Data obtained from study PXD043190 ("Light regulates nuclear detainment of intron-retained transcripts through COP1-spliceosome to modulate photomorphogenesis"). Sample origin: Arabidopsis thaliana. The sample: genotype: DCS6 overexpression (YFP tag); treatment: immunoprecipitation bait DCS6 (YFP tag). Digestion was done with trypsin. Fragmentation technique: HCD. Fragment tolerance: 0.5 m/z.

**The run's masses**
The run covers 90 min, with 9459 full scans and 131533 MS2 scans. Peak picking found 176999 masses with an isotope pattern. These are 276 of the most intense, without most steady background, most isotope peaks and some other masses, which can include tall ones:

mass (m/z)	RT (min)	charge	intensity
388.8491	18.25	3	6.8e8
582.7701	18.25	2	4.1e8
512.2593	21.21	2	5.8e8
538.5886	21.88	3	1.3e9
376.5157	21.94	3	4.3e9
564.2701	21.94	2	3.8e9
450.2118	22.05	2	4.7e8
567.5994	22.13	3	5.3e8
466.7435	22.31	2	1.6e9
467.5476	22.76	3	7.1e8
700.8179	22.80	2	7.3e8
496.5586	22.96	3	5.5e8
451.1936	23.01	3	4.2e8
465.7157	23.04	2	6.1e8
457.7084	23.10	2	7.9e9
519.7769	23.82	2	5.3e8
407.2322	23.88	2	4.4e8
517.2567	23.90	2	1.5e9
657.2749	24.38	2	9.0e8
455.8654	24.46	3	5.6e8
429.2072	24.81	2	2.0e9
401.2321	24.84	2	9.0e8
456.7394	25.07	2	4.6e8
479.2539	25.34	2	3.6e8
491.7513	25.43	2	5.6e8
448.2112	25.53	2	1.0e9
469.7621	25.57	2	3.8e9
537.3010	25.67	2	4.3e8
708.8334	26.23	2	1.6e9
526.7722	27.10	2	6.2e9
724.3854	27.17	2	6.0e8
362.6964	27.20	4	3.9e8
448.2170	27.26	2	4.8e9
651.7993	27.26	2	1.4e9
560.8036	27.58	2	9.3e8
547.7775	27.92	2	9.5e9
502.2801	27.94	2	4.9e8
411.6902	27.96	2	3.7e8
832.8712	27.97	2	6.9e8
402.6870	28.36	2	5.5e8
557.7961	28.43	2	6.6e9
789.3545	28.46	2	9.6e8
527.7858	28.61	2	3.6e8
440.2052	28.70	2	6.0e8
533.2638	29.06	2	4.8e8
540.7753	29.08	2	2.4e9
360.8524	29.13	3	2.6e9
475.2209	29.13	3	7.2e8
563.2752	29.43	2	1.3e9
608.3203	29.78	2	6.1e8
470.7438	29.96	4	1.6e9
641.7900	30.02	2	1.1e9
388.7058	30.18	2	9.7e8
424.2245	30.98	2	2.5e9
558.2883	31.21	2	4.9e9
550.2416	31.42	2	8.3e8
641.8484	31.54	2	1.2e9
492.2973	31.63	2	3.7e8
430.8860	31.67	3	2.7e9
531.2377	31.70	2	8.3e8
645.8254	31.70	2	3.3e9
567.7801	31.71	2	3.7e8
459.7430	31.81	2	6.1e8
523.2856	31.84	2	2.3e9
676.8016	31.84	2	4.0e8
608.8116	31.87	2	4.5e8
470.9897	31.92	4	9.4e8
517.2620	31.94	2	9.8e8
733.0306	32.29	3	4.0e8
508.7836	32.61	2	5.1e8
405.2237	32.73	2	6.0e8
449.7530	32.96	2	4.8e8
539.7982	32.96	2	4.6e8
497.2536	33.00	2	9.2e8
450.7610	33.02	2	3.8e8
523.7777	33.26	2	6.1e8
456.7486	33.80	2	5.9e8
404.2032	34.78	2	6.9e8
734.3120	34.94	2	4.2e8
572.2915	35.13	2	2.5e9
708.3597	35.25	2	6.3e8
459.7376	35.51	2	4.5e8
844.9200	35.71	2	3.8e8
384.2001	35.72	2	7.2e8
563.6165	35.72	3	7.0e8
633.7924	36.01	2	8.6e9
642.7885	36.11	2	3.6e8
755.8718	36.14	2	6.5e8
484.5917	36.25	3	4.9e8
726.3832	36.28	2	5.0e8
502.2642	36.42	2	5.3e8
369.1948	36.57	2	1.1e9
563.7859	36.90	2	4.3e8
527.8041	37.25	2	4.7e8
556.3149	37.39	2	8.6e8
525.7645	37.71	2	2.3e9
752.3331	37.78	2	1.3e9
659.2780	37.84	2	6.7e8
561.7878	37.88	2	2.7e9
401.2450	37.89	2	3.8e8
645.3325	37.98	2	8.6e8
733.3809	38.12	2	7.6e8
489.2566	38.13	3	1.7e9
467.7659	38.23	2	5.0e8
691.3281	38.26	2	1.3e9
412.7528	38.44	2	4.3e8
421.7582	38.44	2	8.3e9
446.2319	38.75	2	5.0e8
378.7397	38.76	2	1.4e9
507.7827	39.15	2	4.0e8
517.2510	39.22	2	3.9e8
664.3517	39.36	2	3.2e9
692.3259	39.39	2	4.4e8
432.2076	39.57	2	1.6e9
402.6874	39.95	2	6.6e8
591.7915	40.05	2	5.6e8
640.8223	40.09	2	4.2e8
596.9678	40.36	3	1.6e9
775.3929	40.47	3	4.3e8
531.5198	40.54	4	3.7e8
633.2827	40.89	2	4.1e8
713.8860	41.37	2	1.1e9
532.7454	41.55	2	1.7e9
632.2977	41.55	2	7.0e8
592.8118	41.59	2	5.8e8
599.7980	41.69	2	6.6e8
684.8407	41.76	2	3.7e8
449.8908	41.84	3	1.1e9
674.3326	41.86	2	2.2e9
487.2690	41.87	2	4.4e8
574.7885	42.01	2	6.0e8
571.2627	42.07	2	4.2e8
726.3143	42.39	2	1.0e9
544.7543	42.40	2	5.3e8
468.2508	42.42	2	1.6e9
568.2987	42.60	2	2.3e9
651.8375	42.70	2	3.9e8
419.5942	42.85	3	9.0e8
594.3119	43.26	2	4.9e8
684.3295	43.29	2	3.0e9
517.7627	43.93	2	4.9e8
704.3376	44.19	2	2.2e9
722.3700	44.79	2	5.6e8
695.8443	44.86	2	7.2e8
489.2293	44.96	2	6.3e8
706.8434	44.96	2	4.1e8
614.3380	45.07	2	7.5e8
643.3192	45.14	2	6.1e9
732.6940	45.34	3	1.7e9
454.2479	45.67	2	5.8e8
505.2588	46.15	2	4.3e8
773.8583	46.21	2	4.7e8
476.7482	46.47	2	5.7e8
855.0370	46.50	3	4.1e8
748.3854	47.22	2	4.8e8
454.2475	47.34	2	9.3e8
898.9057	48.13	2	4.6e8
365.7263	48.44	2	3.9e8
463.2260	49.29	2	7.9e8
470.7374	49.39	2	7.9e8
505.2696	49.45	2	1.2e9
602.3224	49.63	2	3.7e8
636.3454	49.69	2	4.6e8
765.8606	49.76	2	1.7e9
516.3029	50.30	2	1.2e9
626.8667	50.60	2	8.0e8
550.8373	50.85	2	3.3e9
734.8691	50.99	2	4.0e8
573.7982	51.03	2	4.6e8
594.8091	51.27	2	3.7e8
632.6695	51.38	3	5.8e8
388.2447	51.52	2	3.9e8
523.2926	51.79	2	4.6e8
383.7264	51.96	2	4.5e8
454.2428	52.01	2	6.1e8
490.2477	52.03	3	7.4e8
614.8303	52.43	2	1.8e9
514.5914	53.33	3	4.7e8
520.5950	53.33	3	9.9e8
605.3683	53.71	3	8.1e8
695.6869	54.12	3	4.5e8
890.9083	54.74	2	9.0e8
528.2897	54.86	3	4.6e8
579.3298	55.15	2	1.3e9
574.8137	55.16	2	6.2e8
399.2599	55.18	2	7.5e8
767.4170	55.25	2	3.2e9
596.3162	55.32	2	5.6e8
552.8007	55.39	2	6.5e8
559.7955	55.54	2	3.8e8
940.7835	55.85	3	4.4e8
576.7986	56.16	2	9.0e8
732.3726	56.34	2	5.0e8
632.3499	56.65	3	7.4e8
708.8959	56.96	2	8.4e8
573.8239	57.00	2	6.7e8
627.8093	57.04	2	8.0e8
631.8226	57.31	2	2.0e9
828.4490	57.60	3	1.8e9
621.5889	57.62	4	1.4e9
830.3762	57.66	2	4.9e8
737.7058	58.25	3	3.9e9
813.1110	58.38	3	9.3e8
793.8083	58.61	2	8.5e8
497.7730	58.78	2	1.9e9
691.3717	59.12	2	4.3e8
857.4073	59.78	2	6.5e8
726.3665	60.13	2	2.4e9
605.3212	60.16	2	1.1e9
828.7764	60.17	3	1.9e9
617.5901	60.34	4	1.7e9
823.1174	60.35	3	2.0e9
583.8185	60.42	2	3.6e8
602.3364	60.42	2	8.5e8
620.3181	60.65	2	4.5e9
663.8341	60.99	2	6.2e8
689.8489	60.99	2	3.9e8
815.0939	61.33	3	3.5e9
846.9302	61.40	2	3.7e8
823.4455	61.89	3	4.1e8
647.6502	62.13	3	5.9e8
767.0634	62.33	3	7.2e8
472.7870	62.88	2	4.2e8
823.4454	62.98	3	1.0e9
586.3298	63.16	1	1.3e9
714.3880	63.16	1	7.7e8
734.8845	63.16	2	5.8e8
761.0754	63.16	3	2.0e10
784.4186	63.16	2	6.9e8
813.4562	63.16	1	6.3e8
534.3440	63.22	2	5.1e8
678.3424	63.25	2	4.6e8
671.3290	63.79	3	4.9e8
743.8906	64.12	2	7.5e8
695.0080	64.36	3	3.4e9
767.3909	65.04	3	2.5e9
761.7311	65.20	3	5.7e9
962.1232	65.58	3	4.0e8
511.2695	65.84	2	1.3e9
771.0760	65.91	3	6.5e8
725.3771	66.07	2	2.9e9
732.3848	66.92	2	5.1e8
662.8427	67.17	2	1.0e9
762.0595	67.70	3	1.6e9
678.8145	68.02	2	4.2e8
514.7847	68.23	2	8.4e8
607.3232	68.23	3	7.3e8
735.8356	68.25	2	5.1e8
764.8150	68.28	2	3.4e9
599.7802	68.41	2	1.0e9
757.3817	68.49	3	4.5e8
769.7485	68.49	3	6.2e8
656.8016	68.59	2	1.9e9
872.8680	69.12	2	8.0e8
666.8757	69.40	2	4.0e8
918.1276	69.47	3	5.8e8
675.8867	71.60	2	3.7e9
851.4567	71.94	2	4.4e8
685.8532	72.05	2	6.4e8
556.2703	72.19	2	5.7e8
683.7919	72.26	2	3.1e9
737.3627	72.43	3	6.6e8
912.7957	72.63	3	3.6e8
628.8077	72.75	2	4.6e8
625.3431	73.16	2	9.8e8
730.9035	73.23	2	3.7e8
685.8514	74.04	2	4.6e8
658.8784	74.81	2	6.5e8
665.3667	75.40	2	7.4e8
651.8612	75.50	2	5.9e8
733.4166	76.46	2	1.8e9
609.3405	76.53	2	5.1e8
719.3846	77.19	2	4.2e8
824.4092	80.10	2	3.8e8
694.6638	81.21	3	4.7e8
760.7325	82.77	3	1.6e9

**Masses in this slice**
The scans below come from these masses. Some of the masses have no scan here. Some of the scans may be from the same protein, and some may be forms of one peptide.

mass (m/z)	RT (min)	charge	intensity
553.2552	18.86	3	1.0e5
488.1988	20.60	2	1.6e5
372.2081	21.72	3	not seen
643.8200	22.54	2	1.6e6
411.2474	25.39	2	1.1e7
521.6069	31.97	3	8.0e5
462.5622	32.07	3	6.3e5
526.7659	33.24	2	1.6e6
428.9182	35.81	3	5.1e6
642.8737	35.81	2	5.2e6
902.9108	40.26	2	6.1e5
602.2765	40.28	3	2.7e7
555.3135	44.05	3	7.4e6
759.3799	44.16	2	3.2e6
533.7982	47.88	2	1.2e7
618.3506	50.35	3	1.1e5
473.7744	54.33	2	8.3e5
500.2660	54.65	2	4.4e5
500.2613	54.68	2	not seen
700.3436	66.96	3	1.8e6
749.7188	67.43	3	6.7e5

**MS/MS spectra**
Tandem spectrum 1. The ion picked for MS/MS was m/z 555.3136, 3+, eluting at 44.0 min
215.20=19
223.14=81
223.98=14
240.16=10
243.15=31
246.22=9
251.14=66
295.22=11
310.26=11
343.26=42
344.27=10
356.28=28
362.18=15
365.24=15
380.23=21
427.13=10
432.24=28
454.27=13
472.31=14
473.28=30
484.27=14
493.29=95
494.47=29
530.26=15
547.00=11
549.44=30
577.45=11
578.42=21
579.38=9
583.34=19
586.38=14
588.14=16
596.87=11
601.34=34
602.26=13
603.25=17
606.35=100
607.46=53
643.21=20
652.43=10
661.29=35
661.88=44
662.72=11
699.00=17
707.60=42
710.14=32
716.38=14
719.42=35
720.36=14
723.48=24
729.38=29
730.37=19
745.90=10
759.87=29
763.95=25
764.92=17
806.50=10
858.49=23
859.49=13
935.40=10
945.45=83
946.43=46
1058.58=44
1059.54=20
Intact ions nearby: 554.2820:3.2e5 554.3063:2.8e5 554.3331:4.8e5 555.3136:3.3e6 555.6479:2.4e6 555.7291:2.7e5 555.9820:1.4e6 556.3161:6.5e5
First choice: HIELILSEKEEPVK (confidence 99%)
Protein: Large ribosomal subunit protein uL22z (RPL17A, Q93VI3) (or a close relative)
Marked peaks:
  606.35 b5
  493.29 b4
  945.45 y8
  223.14 a2
  251.14 b2
  607.46 b5 13C
  946.43 y8 13C
  1058.58 y9
  707.60 y12^2+
  343.26 y3
  719.42 b6
  661.29 b11^2+
  601.34 y5
  710.14 b12^2+
  473.28 y8^2+
  549.44 parent-H2O^3+
  494.47 b4 13C
  759.87 b13^2+
  729.38 y6
  763.95 y13^2+
  858.49 y7
  380.23 b3
  643.21 y11^2+
  1059.54 y9 13C
  583.34 y5-H2O
  362.18 b3-H2O
  530.26 y9^2+
  365.24 y6^2+
  472.31 y4
  720.36 b6 13C
  586.38 y10^2+
  602.26 y5 13C
  454.27 y4-H2O
  859.49 y7 13C
  596.87 b10^2+
  806.50 b7
  652.43 b11-H2O^2+
  246.22 y2

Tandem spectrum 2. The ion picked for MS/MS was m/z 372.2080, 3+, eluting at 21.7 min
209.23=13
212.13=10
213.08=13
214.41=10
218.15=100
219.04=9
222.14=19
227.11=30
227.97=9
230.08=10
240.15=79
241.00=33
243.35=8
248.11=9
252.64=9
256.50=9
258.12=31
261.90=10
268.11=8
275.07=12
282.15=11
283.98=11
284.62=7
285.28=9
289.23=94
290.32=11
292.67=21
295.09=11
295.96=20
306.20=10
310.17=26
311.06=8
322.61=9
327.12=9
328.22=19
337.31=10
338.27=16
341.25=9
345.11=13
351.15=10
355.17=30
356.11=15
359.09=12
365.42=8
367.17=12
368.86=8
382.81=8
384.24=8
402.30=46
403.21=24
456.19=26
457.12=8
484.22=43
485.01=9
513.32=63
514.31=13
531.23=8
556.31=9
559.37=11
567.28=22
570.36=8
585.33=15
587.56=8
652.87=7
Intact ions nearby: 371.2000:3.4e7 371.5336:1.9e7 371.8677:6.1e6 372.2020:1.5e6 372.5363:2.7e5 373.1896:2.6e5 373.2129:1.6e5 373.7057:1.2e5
First choice: KEPETQLAAK (confidence 99%)
Protein: Large ribosomal subunit protein uL22z (RPL17A, Q93VI3) (or a close relative)
Marked peaks:
  218.15 y2
  289.23 y3
  240.15 b2-H2O
  402.30 y4
  484.22 b4
  258.12 b2
  355.17 b3
  585.33 b5
  384.24 y4-H2O

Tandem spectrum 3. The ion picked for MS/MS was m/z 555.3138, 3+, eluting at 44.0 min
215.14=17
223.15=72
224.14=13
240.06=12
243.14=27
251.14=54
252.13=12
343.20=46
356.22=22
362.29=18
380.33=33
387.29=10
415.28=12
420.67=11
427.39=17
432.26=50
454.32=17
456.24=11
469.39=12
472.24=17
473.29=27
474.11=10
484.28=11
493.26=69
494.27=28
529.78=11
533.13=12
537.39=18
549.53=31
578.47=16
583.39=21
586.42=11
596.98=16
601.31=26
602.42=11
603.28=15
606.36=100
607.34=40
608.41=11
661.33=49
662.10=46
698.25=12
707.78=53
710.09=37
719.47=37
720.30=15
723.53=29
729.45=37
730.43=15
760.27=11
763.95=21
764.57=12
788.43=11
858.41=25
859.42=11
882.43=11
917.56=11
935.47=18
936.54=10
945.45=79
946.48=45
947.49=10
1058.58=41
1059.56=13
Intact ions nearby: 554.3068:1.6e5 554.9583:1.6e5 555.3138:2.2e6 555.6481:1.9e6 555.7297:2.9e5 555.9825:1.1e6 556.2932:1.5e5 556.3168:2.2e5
Same precursor as scan 1 and at about the same time. The peaks in common include scan 1's y7, y8, y8^2+, y9, y9^2+, y10^2+, y12^2+ and y13^2+.
First choice: HIELILSEKEEPVK (confidence 99%)
Protein: Large ribosomal subunit protein uL22z (RPL17A, Q93VI3) (or a close relative)
Marked peaks:
  606.36 b5
  945.45 y8
  223.15 a2
  493.26 b4
  251.14 b2
  707.78 y12^2+
  661.33 b11^2+
  343.20 y3
  946.48 y8 13C
  1058.58 y9
  607.34 b5 13C
  719.47 b6
  710.09 b12^2+
  729.45 y6
  380.33 b3
  549.53 parent-H2O^3+
  494.27 b4 13C
  473.29 y8^2+
  601.31 y5
  858.41 y7
  763.95 y13^2+
  935.47 b8
  472.24 y4
  596.98 b10^2+
  730.43 y6 13C
  720.30 b6 13C
  1059.56 y9 13C
  602.42 y5 13C
  586.42 y10^2+
  859.42 y7 13C
  529.78 y9^2+
  788.43 b7-H2O
  936.54 b8 13C

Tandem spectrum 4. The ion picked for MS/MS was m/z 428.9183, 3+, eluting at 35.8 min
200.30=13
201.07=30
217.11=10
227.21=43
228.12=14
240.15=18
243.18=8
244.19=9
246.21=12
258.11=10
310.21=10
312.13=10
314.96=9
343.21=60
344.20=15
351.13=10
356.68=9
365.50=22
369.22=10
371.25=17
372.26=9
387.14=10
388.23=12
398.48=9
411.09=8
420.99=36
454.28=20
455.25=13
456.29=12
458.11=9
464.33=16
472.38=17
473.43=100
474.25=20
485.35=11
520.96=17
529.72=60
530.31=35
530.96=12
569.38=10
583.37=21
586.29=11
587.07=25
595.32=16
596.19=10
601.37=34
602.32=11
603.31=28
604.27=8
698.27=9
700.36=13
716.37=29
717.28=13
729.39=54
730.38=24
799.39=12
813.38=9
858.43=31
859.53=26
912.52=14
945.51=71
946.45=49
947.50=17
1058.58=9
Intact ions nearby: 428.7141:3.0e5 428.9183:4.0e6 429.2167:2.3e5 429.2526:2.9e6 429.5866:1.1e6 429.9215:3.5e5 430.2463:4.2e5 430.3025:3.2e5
Against scan 1, this peptide measures about 379.19 Da lighter. The peaks in common include that scan's y5, y6, y6^2+, y7, y8, y8^2+, y9 and y10^2+. Shifted by that mass: scan 1's b5 to 227.21 (b2 here).
First choice: LILSEKEEPVK (confidence 99%)
Protein: Large ribosomal subunit protein uL22z (RPL17A, Q93VI3) (or a close relative)
Marked peaks:
  473.43 y8^2+
  945.51 y8
  343.21 y3
  529.72 y9^2+
  729.39 y6
  946.45 y8 13C
  227.21 b2
  601.37 y5
  858.43 y7
  730.38 y6 13C
  365.50 y6^2+
  454.28 y4-H2O
  472.38 y4
  246.21 y2
  602.32 y5 13C
  586.29 y10^2+
  1058.58 y9

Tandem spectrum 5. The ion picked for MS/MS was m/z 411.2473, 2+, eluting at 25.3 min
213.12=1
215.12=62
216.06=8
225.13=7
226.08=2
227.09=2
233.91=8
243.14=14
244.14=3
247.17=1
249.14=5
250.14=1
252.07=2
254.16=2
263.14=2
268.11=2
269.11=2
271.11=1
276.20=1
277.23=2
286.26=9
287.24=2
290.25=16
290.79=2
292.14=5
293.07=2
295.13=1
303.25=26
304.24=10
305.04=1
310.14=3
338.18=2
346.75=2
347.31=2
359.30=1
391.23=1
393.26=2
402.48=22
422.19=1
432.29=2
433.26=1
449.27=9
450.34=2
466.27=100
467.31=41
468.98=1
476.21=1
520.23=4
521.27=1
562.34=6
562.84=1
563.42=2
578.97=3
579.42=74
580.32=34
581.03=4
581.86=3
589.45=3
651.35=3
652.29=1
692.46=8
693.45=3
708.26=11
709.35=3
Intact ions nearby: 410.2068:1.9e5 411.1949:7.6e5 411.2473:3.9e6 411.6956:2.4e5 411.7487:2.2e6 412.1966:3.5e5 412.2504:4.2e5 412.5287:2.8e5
First choice: KNLYVGK (confidence 95%)
Protein: Mitochondrial uncoupling protein 1 (PUMP1, O81845)
Marked peaks:
  466.27 y4
  579.42 y5
  215.12 a2
  467.31 y4 13C
  580.32 y5 13C
  303.25 y3
  402.48 parent-H2O^2+
  290.25 y5^2+
  243.14 b2
  286.26 y3-NH3
  449.27 y4-NH3
  233.91 y4^2+
  225.13 b2-H2O
  562.34 y5-NH3
  450.34 y4-NH3 13C
  347.31 y6^2+

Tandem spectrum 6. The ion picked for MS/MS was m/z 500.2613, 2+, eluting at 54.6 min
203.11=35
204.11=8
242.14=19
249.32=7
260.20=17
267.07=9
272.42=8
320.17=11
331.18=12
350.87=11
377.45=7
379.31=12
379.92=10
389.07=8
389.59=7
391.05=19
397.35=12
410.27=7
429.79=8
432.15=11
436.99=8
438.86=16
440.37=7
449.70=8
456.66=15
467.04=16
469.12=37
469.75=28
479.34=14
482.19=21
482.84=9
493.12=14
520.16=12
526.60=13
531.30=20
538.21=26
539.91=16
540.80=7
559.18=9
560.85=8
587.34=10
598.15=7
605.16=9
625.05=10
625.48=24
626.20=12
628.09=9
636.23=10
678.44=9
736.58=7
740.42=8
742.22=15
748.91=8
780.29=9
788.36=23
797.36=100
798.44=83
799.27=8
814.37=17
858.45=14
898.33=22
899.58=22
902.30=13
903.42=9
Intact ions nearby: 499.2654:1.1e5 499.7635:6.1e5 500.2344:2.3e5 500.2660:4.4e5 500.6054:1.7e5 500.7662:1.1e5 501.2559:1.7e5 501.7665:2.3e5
First choice: TTGDFFAIK (confidence 98%)
Protein: Probable serine/threonine protein kinase IRE4 (IRE4, F4HPN2)
Marked peaks:
  797.36 y7
  203.11 b2
  625.48 y5
  898.33 y8
  242.14 b3-H2O or y2-H2O
  260.20 y2 or b3
  331.18 y3
  740.42 y6 or b7
  449.70 y8^2+

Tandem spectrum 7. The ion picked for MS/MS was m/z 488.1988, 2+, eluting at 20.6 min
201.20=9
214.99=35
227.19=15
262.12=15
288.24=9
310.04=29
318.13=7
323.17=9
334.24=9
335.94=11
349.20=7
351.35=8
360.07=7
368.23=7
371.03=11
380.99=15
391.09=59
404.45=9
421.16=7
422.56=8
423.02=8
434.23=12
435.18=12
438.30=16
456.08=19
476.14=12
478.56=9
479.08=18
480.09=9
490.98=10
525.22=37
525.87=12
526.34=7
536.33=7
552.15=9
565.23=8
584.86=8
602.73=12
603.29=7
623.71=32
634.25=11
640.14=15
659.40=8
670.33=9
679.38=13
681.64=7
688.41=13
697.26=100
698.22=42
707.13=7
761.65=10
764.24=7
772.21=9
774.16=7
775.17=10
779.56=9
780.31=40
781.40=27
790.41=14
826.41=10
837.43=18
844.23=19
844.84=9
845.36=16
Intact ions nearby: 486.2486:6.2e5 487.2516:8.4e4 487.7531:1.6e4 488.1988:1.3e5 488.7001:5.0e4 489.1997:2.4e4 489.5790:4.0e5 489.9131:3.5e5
First choice: MM(ox)GDSGAYK (confidence 98%)
Protein: Mitochondrial uncoupling protein 1 (PUMP1, O81845)
Marked peaks:
  697.26 y7
  698.22 y7 13C
  525.22 y5
  310.04 y2
  844.23 y8
  479.08 parent-H2O^2+
  438.30 y4
  380.99 y3
  640.14 y6
  335.94 b3
  422.56 y8^2+
  349.20 y7^2+
  318.13 b3-H2O
  421.16 y4-NH3

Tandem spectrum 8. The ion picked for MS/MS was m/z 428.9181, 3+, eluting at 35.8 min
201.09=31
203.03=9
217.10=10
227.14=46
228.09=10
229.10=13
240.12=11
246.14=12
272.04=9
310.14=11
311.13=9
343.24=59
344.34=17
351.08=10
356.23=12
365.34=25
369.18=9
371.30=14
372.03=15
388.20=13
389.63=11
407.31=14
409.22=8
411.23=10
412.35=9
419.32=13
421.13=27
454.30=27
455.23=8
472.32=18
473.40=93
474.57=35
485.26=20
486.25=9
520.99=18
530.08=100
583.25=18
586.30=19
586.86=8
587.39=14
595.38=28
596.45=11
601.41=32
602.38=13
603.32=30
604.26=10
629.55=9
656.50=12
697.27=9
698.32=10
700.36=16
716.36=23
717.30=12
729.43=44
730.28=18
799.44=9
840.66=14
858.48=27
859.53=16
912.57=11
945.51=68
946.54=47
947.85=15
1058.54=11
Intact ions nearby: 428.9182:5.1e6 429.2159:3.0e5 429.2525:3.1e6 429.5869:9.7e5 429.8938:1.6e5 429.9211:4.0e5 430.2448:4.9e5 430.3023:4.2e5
The same precursor as scan 4 and at about the same time. Shared peaks include that scan's y6, y6^2+, y7, y8, y8^2+, y9, y9^2+ and y10^2+.
First choice: LILSEKEEPVK (confidence 99%)
Protein: Large ribosomal subunit protein uL22z (RPL17A, Q93VI3) (or a close relative)
Marked peaks:
  530.08 y9^2+
  473.40 y8^2+
  945.51 y8
  343.24 y3
  946.54 y8 13C
  227.14 b2
  729.43 y6
  601.41 y5
  858.48 y7
  454.30 y4-H2O
  365.34 y6^2+
  586.30 y10^2+
  730.28 y6 13C
  472.32 y4
  859.53 y7 13C
  407.31 b7^2+
  602.38 y5 13C
  246.14 y2
  1058.54 y9

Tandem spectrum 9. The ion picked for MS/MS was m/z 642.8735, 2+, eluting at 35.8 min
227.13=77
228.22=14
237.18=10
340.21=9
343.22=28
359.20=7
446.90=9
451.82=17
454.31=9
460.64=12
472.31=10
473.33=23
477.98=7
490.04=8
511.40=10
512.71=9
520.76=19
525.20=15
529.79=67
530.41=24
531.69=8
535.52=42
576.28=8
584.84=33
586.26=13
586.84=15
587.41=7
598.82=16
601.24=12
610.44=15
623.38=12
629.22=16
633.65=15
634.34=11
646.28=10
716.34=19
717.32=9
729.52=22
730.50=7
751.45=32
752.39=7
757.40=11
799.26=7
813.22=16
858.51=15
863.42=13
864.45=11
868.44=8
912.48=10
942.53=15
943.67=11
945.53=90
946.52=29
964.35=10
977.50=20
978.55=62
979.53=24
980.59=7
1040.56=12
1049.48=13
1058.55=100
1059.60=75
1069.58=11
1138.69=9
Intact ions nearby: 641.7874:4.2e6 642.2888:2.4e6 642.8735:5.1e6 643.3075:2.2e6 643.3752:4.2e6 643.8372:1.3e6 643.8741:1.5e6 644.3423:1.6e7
Same neutral mass as scan 8, in a different charge state and at about the same time. The peaks in common include that scan's y4, y5, y6, y7, y8, y8^2+, y9 and y9^2+.
First choice: LILSEKEEPVK (confidence 99%)
Protein: Large ribosomal subunit protein uL22z (RPL17A, Q93VI3) (or a close relative)
Marked peaks:
  1058.55 y9
  945.53 y8
  227.13 b2
  1059.60 y9 13C
  529.79 y9^2+
  946.52 y8 13C
  343.22 y3
  473.33 y8^2+
  729.52 y6
  942.53 b8
  858.51 y7
  601.24 y5
  1040.56 y9-H2O
  943.67 b8 13C
  472.31 y4
  340.21 b3
  1138.69 b10
  730.50 y6 13C

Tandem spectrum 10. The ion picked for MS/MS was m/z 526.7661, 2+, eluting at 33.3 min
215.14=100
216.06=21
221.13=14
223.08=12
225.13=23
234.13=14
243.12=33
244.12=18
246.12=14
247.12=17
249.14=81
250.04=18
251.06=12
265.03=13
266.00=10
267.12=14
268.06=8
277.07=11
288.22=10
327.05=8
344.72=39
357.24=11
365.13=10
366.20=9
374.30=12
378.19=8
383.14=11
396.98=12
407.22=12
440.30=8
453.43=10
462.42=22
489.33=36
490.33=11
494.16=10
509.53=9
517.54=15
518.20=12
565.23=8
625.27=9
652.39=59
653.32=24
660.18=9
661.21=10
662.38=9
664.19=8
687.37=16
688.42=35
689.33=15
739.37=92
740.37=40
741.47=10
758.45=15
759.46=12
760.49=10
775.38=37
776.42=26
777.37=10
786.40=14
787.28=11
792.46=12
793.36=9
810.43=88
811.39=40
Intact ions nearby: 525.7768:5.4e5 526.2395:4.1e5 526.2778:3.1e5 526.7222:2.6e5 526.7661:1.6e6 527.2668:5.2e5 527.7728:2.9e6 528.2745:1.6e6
First choice: ELASYDQVK (confidence 99%)
Protein: Mitochondrial uncoupling protein 1 (PUMP1, O81845)
Marked peaks:
  215.14 a2
  739.37 y6
  810.43 y7
  652.39 y5
  811.39 y7 13C
  740.37 y6 13C
  489.33 y4
  243.12 b2
  653.32 y5 13C
  225.13 b2-H2O
  462.42 y8^2+
  246.12 y2
  374.30 y3
  490.33 y4 13C
  357.24 y3-NH3
  327.05 y5^2+

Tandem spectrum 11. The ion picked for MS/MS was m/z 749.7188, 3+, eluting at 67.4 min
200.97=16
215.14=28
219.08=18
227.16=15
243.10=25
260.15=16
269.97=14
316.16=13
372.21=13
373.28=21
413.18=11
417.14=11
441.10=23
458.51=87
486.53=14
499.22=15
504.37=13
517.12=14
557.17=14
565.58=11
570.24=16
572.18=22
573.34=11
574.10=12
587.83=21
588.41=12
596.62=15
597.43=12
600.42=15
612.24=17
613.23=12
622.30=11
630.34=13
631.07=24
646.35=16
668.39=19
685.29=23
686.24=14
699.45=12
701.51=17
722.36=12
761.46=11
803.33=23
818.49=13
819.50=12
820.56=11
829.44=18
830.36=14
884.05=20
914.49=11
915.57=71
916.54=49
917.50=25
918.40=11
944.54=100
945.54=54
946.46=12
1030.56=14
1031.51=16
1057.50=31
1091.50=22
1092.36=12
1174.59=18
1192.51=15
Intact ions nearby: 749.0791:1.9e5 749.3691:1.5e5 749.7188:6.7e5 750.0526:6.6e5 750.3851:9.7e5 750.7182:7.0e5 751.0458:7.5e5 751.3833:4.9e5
First choice: LEELGNM(ox)LTSLDPGDSIVVTK (confidence 99%)
Protein: Phosphoenolpyruvate carboxylase 2 (PPC2, Q5GM68)
Marked peaks:
  458.51 y9^2+
  915.57 y9
  215.14 a2
  243.10 b2
  803.33 b7
  572.18 y11^2+
  646.35 y6
  600.42 b11-H2O^2+
  1030.56 y10
  372.21 b3
  818.49 y8
  761.46 y7

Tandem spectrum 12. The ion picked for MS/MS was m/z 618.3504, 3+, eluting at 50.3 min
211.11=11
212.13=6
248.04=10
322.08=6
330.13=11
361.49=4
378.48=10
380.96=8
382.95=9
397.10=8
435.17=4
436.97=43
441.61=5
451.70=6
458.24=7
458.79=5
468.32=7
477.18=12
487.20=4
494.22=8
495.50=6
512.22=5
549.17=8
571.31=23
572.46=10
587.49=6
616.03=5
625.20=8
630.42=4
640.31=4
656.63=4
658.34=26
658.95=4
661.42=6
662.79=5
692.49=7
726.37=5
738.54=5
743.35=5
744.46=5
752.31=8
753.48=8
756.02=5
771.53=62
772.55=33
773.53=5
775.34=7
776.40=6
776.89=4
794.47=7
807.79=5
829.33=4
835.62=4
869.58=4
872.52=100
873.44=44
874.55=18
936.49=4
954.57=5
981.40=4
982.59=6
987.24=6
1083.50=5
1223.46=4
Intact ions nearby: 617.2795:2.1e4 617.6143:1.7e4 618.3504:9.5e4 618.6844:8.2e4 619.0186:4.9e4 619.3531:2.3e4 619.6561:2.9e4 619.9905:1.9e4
First choice: SLKEEAIPIPNQTAITK (confidence 99%)
Protein: hypothetical protein (AT9943_LOCUS16861, A0A7G2F177)
Marked peaks:
  872.52 y8
  771.53 b7
  873.44 y8 13C
  436.97 y8^2+
  772.55 b7 13C
  658.34 b6
  330.13 b6^2+
  248.04 y2
  625.20 y12-H2O^2+ or y12-NH3^2+
  753.48 b7-H2O
  458.24 b4
  775.34 y7
  661.42 y6
  640.31 b6-H2O

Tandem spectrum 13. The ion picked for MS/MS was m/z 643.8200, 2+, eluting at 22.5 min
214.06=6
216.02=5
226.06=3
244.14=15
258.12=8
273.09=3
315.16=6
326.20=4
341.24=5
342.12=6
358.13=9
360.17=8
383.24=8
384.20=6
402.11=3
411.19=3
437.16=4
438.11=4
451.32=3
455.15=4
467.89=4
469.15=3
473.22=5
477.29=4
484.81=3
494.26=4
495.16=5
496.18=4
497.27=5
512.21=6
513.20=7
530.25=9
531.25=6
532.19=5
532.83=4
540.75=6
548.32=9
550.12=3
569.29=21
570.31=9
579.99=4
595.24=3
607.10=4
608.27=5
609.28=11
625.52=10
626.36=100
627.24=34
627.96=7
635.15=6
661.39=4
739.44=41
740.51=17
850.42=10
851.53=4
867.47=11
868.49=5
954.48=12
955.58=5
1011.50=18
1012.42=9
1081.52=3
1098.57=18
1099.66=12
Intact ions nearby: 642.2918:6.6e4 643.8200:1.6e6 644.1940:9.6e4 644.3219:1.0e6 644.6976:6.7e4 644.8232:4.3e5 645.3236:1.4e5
First choice: TSSGSQIGPNNPK (confidence 99%)
Protein: Prokaryotic-type class I peptide chain release factors domain-containing protein (AN1_LOCUS3369, A0A654EFQ2)
Marked peaks:
  626.36 y6
  739.44 y7
  627.24 y6 13C
  569.29 y5
  1098.57 y11
  1011.50 y10
  740.51 y7 13C
  244.14 y2
  954.48 y9
  1099.66 y11 13C
  609.28 y6-NH3
  867.47 y8
  850.42 y8-NH3
  570.31 y5 13C
  548.32 b6
  1012.42 y10 13C
  358.13 y3
  530.25 b6-H2O
  258.12 b3-H2O
  315.16 b4-H2O
  868.49 y8 13C
  608.27 y6-H2O
  341.24 y3-NH3
  955.58 y9 13C
  455.15 y4-NH3
  661.39 b7
  851.53 y8-NH3 13C
  402.11 b5-H2O
  1081.52 y11-NH3
  226.06 y2-H2O

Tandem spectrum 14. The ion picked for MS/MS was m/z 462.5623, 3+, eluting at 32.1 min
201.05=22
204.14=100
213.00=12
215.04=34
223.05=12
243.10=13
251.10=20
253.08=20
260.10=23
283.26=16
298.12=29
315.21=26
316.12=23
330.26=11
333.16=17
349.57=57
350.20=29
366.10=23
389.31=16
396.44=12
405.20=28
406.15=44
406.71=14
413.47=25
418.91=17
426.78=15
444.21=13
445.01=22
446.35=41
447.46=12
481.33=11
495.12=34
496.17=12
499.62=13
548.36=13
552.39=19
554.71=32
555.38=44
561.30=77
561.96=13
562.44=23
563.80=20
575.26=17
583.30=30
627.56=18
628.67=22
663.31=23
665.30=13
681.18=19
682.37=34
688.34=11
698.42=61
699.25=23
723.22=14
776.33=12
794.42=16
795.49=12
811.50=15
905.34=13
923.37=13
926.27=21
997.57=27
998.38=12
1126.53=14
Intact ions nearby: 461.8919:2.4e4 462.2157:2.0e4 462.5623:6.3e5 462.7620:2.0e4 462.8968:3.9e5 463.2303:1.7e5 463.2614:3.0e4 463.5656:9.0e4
First choice: MKEADIHDLEGK (confidence 50%); alternatively MKEADLHDLEGK (confidence 50%)
Leucine and isoleucine cannot be told apart here.
Protein: LUC7 related protein (UNE6, A0A1I9LRM4)
Marked peaks (best match):
  204.14 y2
  561.30 y5
  698.42 y6
  349.57 y6^2+
  406.15 y7^2+
  446.35 y4
  997.57 y9
  315.21 y3-H2O
  413.47 b7^2+
  699.25 y6 13C
  260.10 b2
  563.80 y10^2+
  575.26 b5
  333.16 y3
  794.42 y7-NH3
  389.31 b3
  811.50 y7
  1126.53 y10
  499.62 y9^2+
  998.38 y9 13C
  447.46 y4 13C
  688.34 b6

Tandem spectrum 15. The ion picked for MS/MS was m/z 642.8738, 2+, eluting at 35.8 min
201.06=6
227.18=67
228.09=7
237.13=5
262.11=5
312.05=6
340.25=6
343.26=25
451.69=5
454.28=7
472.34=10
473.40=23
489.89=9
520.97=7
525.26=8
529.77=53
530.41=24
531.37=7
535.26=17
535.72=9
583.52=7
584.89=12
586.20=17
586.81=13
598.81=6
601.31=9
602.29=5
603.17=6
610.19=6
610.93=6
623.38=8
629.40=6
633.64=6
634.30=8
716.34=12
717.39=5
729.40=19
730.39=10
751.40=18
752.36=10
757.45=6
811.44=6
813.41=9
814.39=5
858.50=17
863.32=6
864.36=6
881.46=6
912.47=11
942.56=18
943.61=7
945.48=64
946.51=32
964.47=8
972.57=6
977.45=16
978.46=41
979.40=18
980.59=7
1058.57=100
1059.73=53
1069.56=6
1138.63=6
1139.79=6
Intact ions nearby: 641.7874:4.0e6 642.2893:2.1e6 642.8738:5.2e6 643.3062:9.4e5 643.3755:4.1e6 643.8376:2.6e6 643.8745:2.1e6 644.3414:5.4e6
The same neutral mass as scan 4, at another charge and at about the same time. Shared peaks include that scan's y4, y5, y6, y7, y8, y8^2+, y9 and y9^2+.
First choice: LILSEKEEPVK (confidence 99%)
Protein: Large ribosomal subunit protein uL22z (RPL17A, Q93VI3) (or a close relative)
Marked peaks:
  1058.57 y9
  227.18 b2
  945.48 y8
  529.77 y9^2+
  1059.73 y9 13C
  946.51 y8 13C
  343.26 y3
  473.40 y8^2+
  729.40 y6
  942.56 b8
  858.50 y7
  586.81 y10^2+
  730.39 y6 13C
  472.34 y4
  813.41 b7
  601.31 y5
  943.61 b8 13C
  454.28 y4-H2O
  340.25 b3
  1138.63 b10
  814.39 b7 13C

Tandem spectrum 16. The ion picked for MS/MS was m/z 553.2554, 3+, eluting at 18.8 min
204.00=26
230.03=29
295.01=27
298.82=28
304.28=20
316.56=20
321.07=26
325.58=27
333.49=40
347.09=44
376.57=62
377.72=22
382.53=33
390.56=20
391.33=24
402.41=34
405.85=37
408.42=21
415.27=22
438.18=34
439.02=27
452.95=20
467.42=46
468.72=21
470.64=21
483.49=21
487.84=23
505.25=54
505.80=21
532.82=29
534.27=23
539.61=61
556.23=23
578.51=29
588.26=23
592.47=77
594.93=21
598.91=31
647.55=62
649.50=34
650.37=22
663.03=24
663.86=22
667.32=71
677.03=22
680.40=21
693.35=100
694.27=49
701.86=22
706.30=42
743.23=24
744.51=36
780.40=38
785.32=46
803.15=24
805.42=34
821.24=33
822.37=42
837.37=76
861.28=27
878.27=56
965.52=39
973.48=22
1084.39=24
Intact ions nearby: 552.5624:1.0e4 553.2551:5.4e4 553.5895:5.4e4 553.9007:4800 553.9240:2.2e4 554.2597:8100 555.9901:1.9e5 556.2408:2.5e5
First choice: ANEHSQLGQTSNSER (confidence 99%)
Protein: Paired amphipathic helix protein Sin3-like 3 (SNL3, O48686)
Marked peaks:
  693.35 y6
  592.47 y5
  837.37 b8
  667.32 b6
  505.25 y4
  694.27 y6 13C
  965.52 b9
  780.40 b7
  973.48 y9-H2O
  483.49 b9^2+
  594.93 y11-H2O^2+
  304.28 y2

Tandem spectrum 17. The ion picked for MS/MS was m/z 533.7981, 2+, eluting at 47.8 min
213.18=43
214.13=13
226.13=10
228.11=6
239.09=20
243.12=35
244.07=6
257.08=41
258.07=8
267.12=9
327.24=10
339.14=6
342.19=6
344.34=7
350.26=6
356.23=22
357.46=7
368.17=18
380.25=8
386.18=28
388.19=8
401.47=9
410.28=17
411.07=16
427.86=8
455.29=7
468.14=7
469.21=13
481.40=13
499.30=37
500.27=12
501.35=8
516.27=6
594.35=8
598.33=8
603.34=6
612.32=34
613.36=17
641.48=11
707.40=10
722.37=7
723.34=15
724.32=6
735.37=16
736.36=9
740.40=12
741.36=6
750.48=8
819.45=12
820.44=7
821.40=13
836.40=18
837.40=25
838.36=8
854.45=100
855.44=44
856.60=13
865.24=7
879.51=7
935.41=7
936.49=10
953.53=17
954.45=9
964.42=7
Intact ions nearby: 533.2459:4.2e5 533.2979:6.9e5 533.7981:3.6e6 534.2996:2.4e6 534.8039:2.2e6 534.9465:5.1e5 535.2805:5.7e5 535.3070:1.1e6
First choice: LVNQLLEHT (confidence 99%)
Protein: Eukaryotic translation initiation factor 3 subunit E (TIF3E1, Q9C5Z3)
Marked peaks:
  854.45 y7
  855.44 y7 13C
  213.18 b2
  257.08 y2
  499.30 y4
  612.32 y5
  386.18 y3
  837.40 y7-NH3
  239.09 y2-H2O
  368.17 y3-H2O
  836.40 y7-H2O
  953.53 y8
  613.36 y5 13C
  723.34 y6-NH3
  740.40 y6
  500.27 y4 13C
  327.24 b3
  936.49 y8-NH3
  954.45 y8 13C
  838.36 y7-NH3 13C
  427.86 y7^2+
  594.35 y5-H2O
  455.29 b4
  722.37 y6-H2O
  935.41 y8-H2O
  724.32 y6-NH3 13C
  741.36 y6 13C

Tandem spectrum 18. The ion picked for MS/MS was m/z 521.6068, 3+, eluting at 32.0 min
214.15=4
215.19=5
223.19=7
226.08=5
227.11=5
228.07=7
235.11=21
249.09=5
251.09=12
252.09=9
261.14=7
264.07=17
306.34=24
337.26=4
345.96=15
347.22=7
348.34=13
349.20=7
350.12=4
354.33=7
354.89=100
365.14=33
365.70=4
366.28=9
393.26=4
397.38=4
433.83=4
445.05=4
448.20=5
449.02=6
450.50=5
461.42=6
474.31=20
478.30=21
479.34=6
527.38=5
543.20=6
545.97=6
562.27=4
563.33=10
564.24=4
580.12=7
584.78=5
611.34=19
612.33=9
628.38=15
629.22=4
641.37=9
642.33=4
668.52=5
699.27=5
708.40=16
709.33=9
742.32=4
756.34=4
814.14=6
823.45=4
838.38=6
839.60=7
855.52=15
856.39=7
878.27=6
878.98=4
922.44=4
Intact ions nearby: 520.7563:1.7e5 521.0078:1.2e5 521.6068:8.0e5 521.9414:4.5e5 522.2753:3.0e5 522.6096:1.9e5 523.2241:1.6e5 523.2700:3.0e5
First choice: LNHIYVDPHNVNK (confidence 99%)
Protein: GDP-mannose 4,6 dehydratase 1 (GMD1, Q9SNY3)
Marked peaks:
  354.89 y6^2+
  365.14 b3
  306.34 y5^2+
  478.30 b4
  474.31 y4
  611.34 y5
  708.40 y6
  855.52 b7
  612.33 y5 13C
  641.37 b5
  709.33 y6 13C
  228.07 b2
  347.22 b3-H2O
  261.14 y2
  856.39 b7 13C
  479.34 b4 13C
  668.52 y11^2+
  337.26 a3
  642.33 b5 13C
  922.44 y8
  823.45 y7

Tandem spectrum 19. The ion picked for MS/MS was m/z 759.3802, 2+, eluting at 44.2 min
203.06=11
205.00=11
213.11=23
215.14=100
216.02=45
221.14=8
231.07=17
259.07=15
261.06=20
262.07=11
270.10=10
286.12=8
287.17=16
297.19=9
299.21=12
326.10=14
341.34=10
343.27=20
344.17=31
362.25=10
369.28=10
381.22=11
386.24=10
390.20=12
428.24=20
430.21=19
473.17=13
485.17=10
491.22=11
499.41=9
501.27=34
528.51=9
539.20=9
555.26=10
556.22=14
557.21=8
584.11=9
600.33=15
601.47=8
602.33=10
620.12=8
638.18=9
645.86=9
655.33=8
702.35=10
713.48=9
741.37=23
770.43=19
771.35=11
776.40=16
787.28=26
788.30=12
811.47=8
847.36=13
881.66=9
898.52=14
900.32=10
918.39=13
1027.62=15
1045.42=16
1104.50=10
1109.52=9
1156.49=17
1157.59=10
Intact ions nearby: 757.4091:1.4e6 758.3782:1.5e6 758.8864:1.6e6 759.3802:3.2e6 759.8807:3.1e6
First choice: ETMEEQGLVASKPV (confidence 99%)
Protein: Uncharacterized protein At4g13200, chloroplastic (At4g13200, Q8LDV3)
Marked peaks:
  215.14 y2
  501.27 y5
  344.17 b3-H2O
  787.28 b7-H2O
  213.11 b2-H2O
  343.27 y3
  770.43 y8
  430.21 y4
  231.07 b2
  1156.49 y11
  600.33 y6
  1027.62 y10
  898.52 y9
  918.39 b8
  473.17 b4-H2O
  788.30 b7-H2O 13C
  203.06 a2
  771.35 y8 13C
  491.22 b4
  900.32 b8-H2O
  362.25 b3
  1157.59 y11 13C
  713.48 y7
  620.12 b5

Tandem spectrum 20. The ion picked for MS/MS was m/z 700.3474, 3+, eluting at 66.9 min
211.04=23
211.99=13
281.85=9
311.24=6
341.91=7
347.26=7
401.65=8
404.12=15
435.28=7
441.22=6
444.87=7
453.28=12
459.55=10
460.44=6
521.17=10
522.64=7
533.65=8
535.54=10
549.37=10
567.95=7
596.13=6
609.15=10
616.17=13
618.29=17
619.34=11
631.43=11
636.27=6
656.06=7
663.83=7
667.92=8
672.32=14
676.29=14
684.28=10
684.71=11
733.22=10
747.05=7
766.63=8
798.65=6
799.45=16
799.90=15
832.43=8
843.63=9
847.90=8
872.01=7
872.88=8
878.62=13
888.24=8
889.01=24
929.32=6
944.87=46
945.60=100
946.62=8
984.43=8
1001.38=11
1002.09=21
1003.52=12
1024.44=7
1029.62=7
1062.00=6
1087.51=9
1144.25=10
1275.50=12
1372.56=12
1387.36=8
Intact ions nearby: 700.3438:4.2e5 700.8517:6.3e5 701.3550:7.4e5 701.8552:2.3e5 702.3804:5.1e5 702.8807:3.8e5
First choice: PLLEDLDRDAEVDDVWAK (confidence 99%)
Protein: Serine acetyltransferase 3, mitochondrial (SAT3, Q39218)
Marked peaks:
  944.87 y16^2+
  211.04 b2
  618.29 y5
  404.12 y3
  453.28 b4
  1001.38 y17^2+
  733.22 y6
  684.28 b12^2+
  832.43 y7
  667.92 y17^3+
  888.24 y15^2+
  798.65 b14^2+

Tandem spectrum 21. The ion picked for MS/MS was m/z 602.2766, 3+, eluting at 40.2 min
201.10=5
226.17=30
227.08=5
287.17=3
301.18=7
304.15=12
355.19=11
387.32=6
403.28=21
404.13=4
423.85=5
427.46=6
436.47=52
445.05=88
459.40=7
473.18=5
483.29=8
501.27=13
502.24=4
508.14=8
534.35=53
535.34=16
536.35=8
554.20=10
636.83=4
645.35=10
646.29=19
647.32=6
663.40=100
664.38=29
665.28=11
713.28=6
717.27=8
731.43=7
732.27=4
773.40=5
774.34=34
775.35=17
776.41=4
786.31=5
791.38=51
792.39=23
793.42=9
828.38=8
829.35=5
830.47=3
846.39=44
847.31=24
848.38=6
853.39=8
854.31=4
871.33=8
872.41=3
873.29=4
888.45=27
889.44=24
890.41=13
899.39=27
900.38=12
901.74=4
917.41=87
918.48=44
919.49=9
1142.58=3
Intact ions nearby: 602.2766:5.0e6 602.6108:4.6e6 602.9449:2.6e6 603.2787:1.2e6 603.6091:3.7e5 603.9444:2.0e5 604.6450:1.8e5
First choice: SLYHTEDAPQEMVER (confidence 99%)
Protein: Eukaryotic translation initiation factor 3 subunit E (TIF3E1, Q9C5Z3)
Marked peaks:
  663.40 y5
  445.05 y7^2+
  917.41 b8
  534.35 y4
  791.38 y6
  846.39 b7
  918.48 b8 13C
  774.34 y6-NH3
  664.38 y5 13C
  888.45 y7
  899.39 b8-H2O
  847.31 b7 13C
  792.39 y6 13C
  403.28 y3
  646.29 y5-NH3
  775.35 y6-NH3 13C
  535.34 y4 13C
  501.27 b4
  304.15 y2
  900.38 b8-H2O 13C
  645.35 y5-H2O
  828.38 b7-H2O
  508.14 b9^2+
  483.29 b4-H2O
  731.43 b6
  459.40 b8^2+
  647.32 y5-NH3 13C
  773.40 y6-H2O
  423.85 b7^2+
  201.10 b2
  829.35 b7-H2O 13C
  404.13 y3 13C
  502.24 b4 13C
  732.27 b6 13C
  1142.58 b10
  287.17 y2-NH3

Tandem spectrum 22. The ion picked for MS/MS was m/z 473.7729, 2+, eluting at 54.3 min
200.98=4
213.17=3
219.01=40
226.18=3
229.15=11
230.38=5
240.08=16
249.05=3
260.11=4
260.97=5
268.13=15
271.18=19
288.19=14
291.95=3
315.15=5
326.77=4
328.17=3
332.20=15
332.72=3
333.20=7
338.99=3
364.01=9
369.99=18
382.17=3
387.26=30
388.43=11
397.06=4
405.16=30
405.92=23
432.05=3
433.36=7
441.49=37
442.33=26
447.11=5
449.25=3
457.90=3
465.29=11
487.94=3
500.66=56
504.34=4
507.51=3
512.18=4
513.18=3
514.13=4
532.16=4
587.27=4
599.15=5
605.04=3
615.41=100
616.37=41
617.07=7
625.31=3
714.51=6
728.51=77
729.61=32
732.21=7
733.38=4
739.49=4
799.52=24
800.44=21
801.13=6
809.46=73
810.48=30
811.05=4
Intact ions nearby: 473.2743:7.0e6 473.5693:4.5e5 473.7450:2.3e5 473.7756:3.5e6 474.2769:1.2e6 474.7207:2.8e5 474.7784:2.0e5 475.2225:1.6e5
First choice: M(ox)ALDIVLR (confidence 99%)
Protein: hypothetical protein (AXX17_At5g56720, A0A178UDG0)
Marked peaks:
  615.41 y5
  728.51 y6
  616.37 y5 13C
  219.01 b2
  729.61 y6 13C
  387.26 y3
  799.52 y7
  271.18 y2-NH3
  332.20 b3
  288.19 y2
  388.43 y3 13C

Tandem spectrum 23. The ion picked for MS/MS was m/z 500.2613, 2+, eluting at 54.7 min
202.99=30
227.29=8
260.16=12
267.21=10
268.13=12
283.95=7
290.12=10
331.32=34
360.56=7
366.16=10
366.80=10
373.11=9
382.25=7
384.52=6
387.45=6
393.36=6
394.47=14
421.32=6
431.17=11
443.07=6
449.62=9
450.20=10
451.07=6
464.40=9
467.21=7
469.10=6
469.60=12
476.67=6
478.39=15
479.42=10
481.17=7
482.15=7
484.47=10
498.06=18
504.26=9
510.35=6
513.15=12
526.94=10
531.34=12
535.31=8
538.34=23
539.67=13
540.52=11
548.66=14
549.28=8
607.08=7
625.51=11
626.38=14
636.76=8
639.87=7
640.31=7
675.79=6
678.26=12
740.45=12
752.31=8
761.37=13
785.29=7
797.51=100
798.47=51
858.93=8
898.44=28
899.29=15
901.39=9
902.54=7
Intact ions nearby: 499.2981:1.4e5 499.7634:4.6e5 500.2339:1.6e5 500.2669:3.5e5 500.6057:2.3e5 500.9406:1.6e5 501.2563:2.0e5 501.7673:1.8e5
Same precursor as scan 6 and at about the same time. Shared peaks include scan 6's y3, y5, y7 and y8.
First choice: TTGDFFAIK (confidence 99%)
Protein: Probable serine/threonine protein kinase IRE4 (IRE4, F4HPN2)
Marked peaks:
  797.51 y7
  798.47 y7 13C
  331.32 y3
  898.44 y8
  478.39 y4
  899.29 y8 13C
  740.45 y6
  260.16 b3 or y2
  625.51 y5
  504.26 b5-H2O

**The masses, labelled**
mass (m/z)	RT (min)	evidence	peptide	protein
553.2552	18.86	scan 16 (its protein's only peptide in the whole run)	ANEHSQLGQTSNSER	SNL3 (rests on one peptide)
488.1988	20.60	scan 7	MM(ox)GDSGAYK	PUMP1
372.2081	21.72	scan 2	KEPETQLAAK	RPL17A (or a close relative)
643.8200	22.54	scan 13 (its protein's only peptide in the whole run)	TSSGSQIGPNNPK	Prokaryotic-type class I peptide chain release factors domain-containing protein (A0A654EFQ2) (rests on one peptide)
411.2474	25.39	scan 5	KNLYVGK	PUMP1
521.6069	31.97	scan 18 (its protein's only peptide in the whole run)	LNHIYVDPHNVNK	GMD1 (rests on one peptide)
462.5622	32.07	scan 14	MKEADIHDLEGK (I or L uncertain)	UNE6
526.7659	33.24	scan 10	ELASYDQVK	PUMP1
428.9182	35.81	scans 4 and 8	LILSEKEEPVK	RPL17A (or a close relative)
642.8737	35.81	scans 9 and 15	LILSEKEEPVK	RPL17A (or a close relative)
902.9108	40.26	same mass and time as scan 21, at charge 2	SLYHTEDAPQEMVER	TIF3E1
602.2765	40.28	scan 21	SLYHTEDAPQEMVER	TIF3E1
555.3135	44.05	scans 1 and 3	HIELILSEKEEPVK	RPL17A (or a close relative)
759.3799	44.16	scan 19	ETMEEQGLVASKPV	At4g13200
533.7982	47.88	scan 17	LVNQLLEHT	TIF3E1
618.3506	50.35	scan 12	SLKEEAIPIPNQTAITK	hypothetical protein (A0A7G2F177)
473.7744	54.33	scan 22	M(ox)ALDIVLR	hypothetical protein (A0A178UDG0)
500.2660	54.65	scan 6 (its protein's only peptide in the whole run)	TTGDFFAIK	IRE4 (rests on one peptide)
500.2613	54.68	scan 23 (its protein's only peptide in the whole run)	TTGDFFAIK	IRE4 (rests on one peptide)
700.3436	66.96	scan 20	PLLEDLDRDAEVDDVWAK	SAT3
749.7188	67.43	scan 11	LEELGNM(ox)LTSLDPGDSIVVTK	PPC2

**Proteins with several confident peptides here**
- Scans 1, 2, 3, 4, 8, 9 and 15: 3 peptides of Large ribosomal subunit protein uL22z (RPL17A, Q93VI3). These scans cover residues 146-169 of its 176 residues. Each could also come from a close relative.
- Scans 5, 7 and 10: 3 peptides of Mitochondrial uncoupling protein 1 (PUMP1, O81845). These scans cover residues 100-106, 193-201 and 242-250 of its 306 residues.
- Scans 17 and 21: 2 peptides of Eukaryotic translation initiation factor 3 subunit E (TIF3E1, Q9C5Z3). These scans cover residues 64-78 and 427-435 of its 441 residues.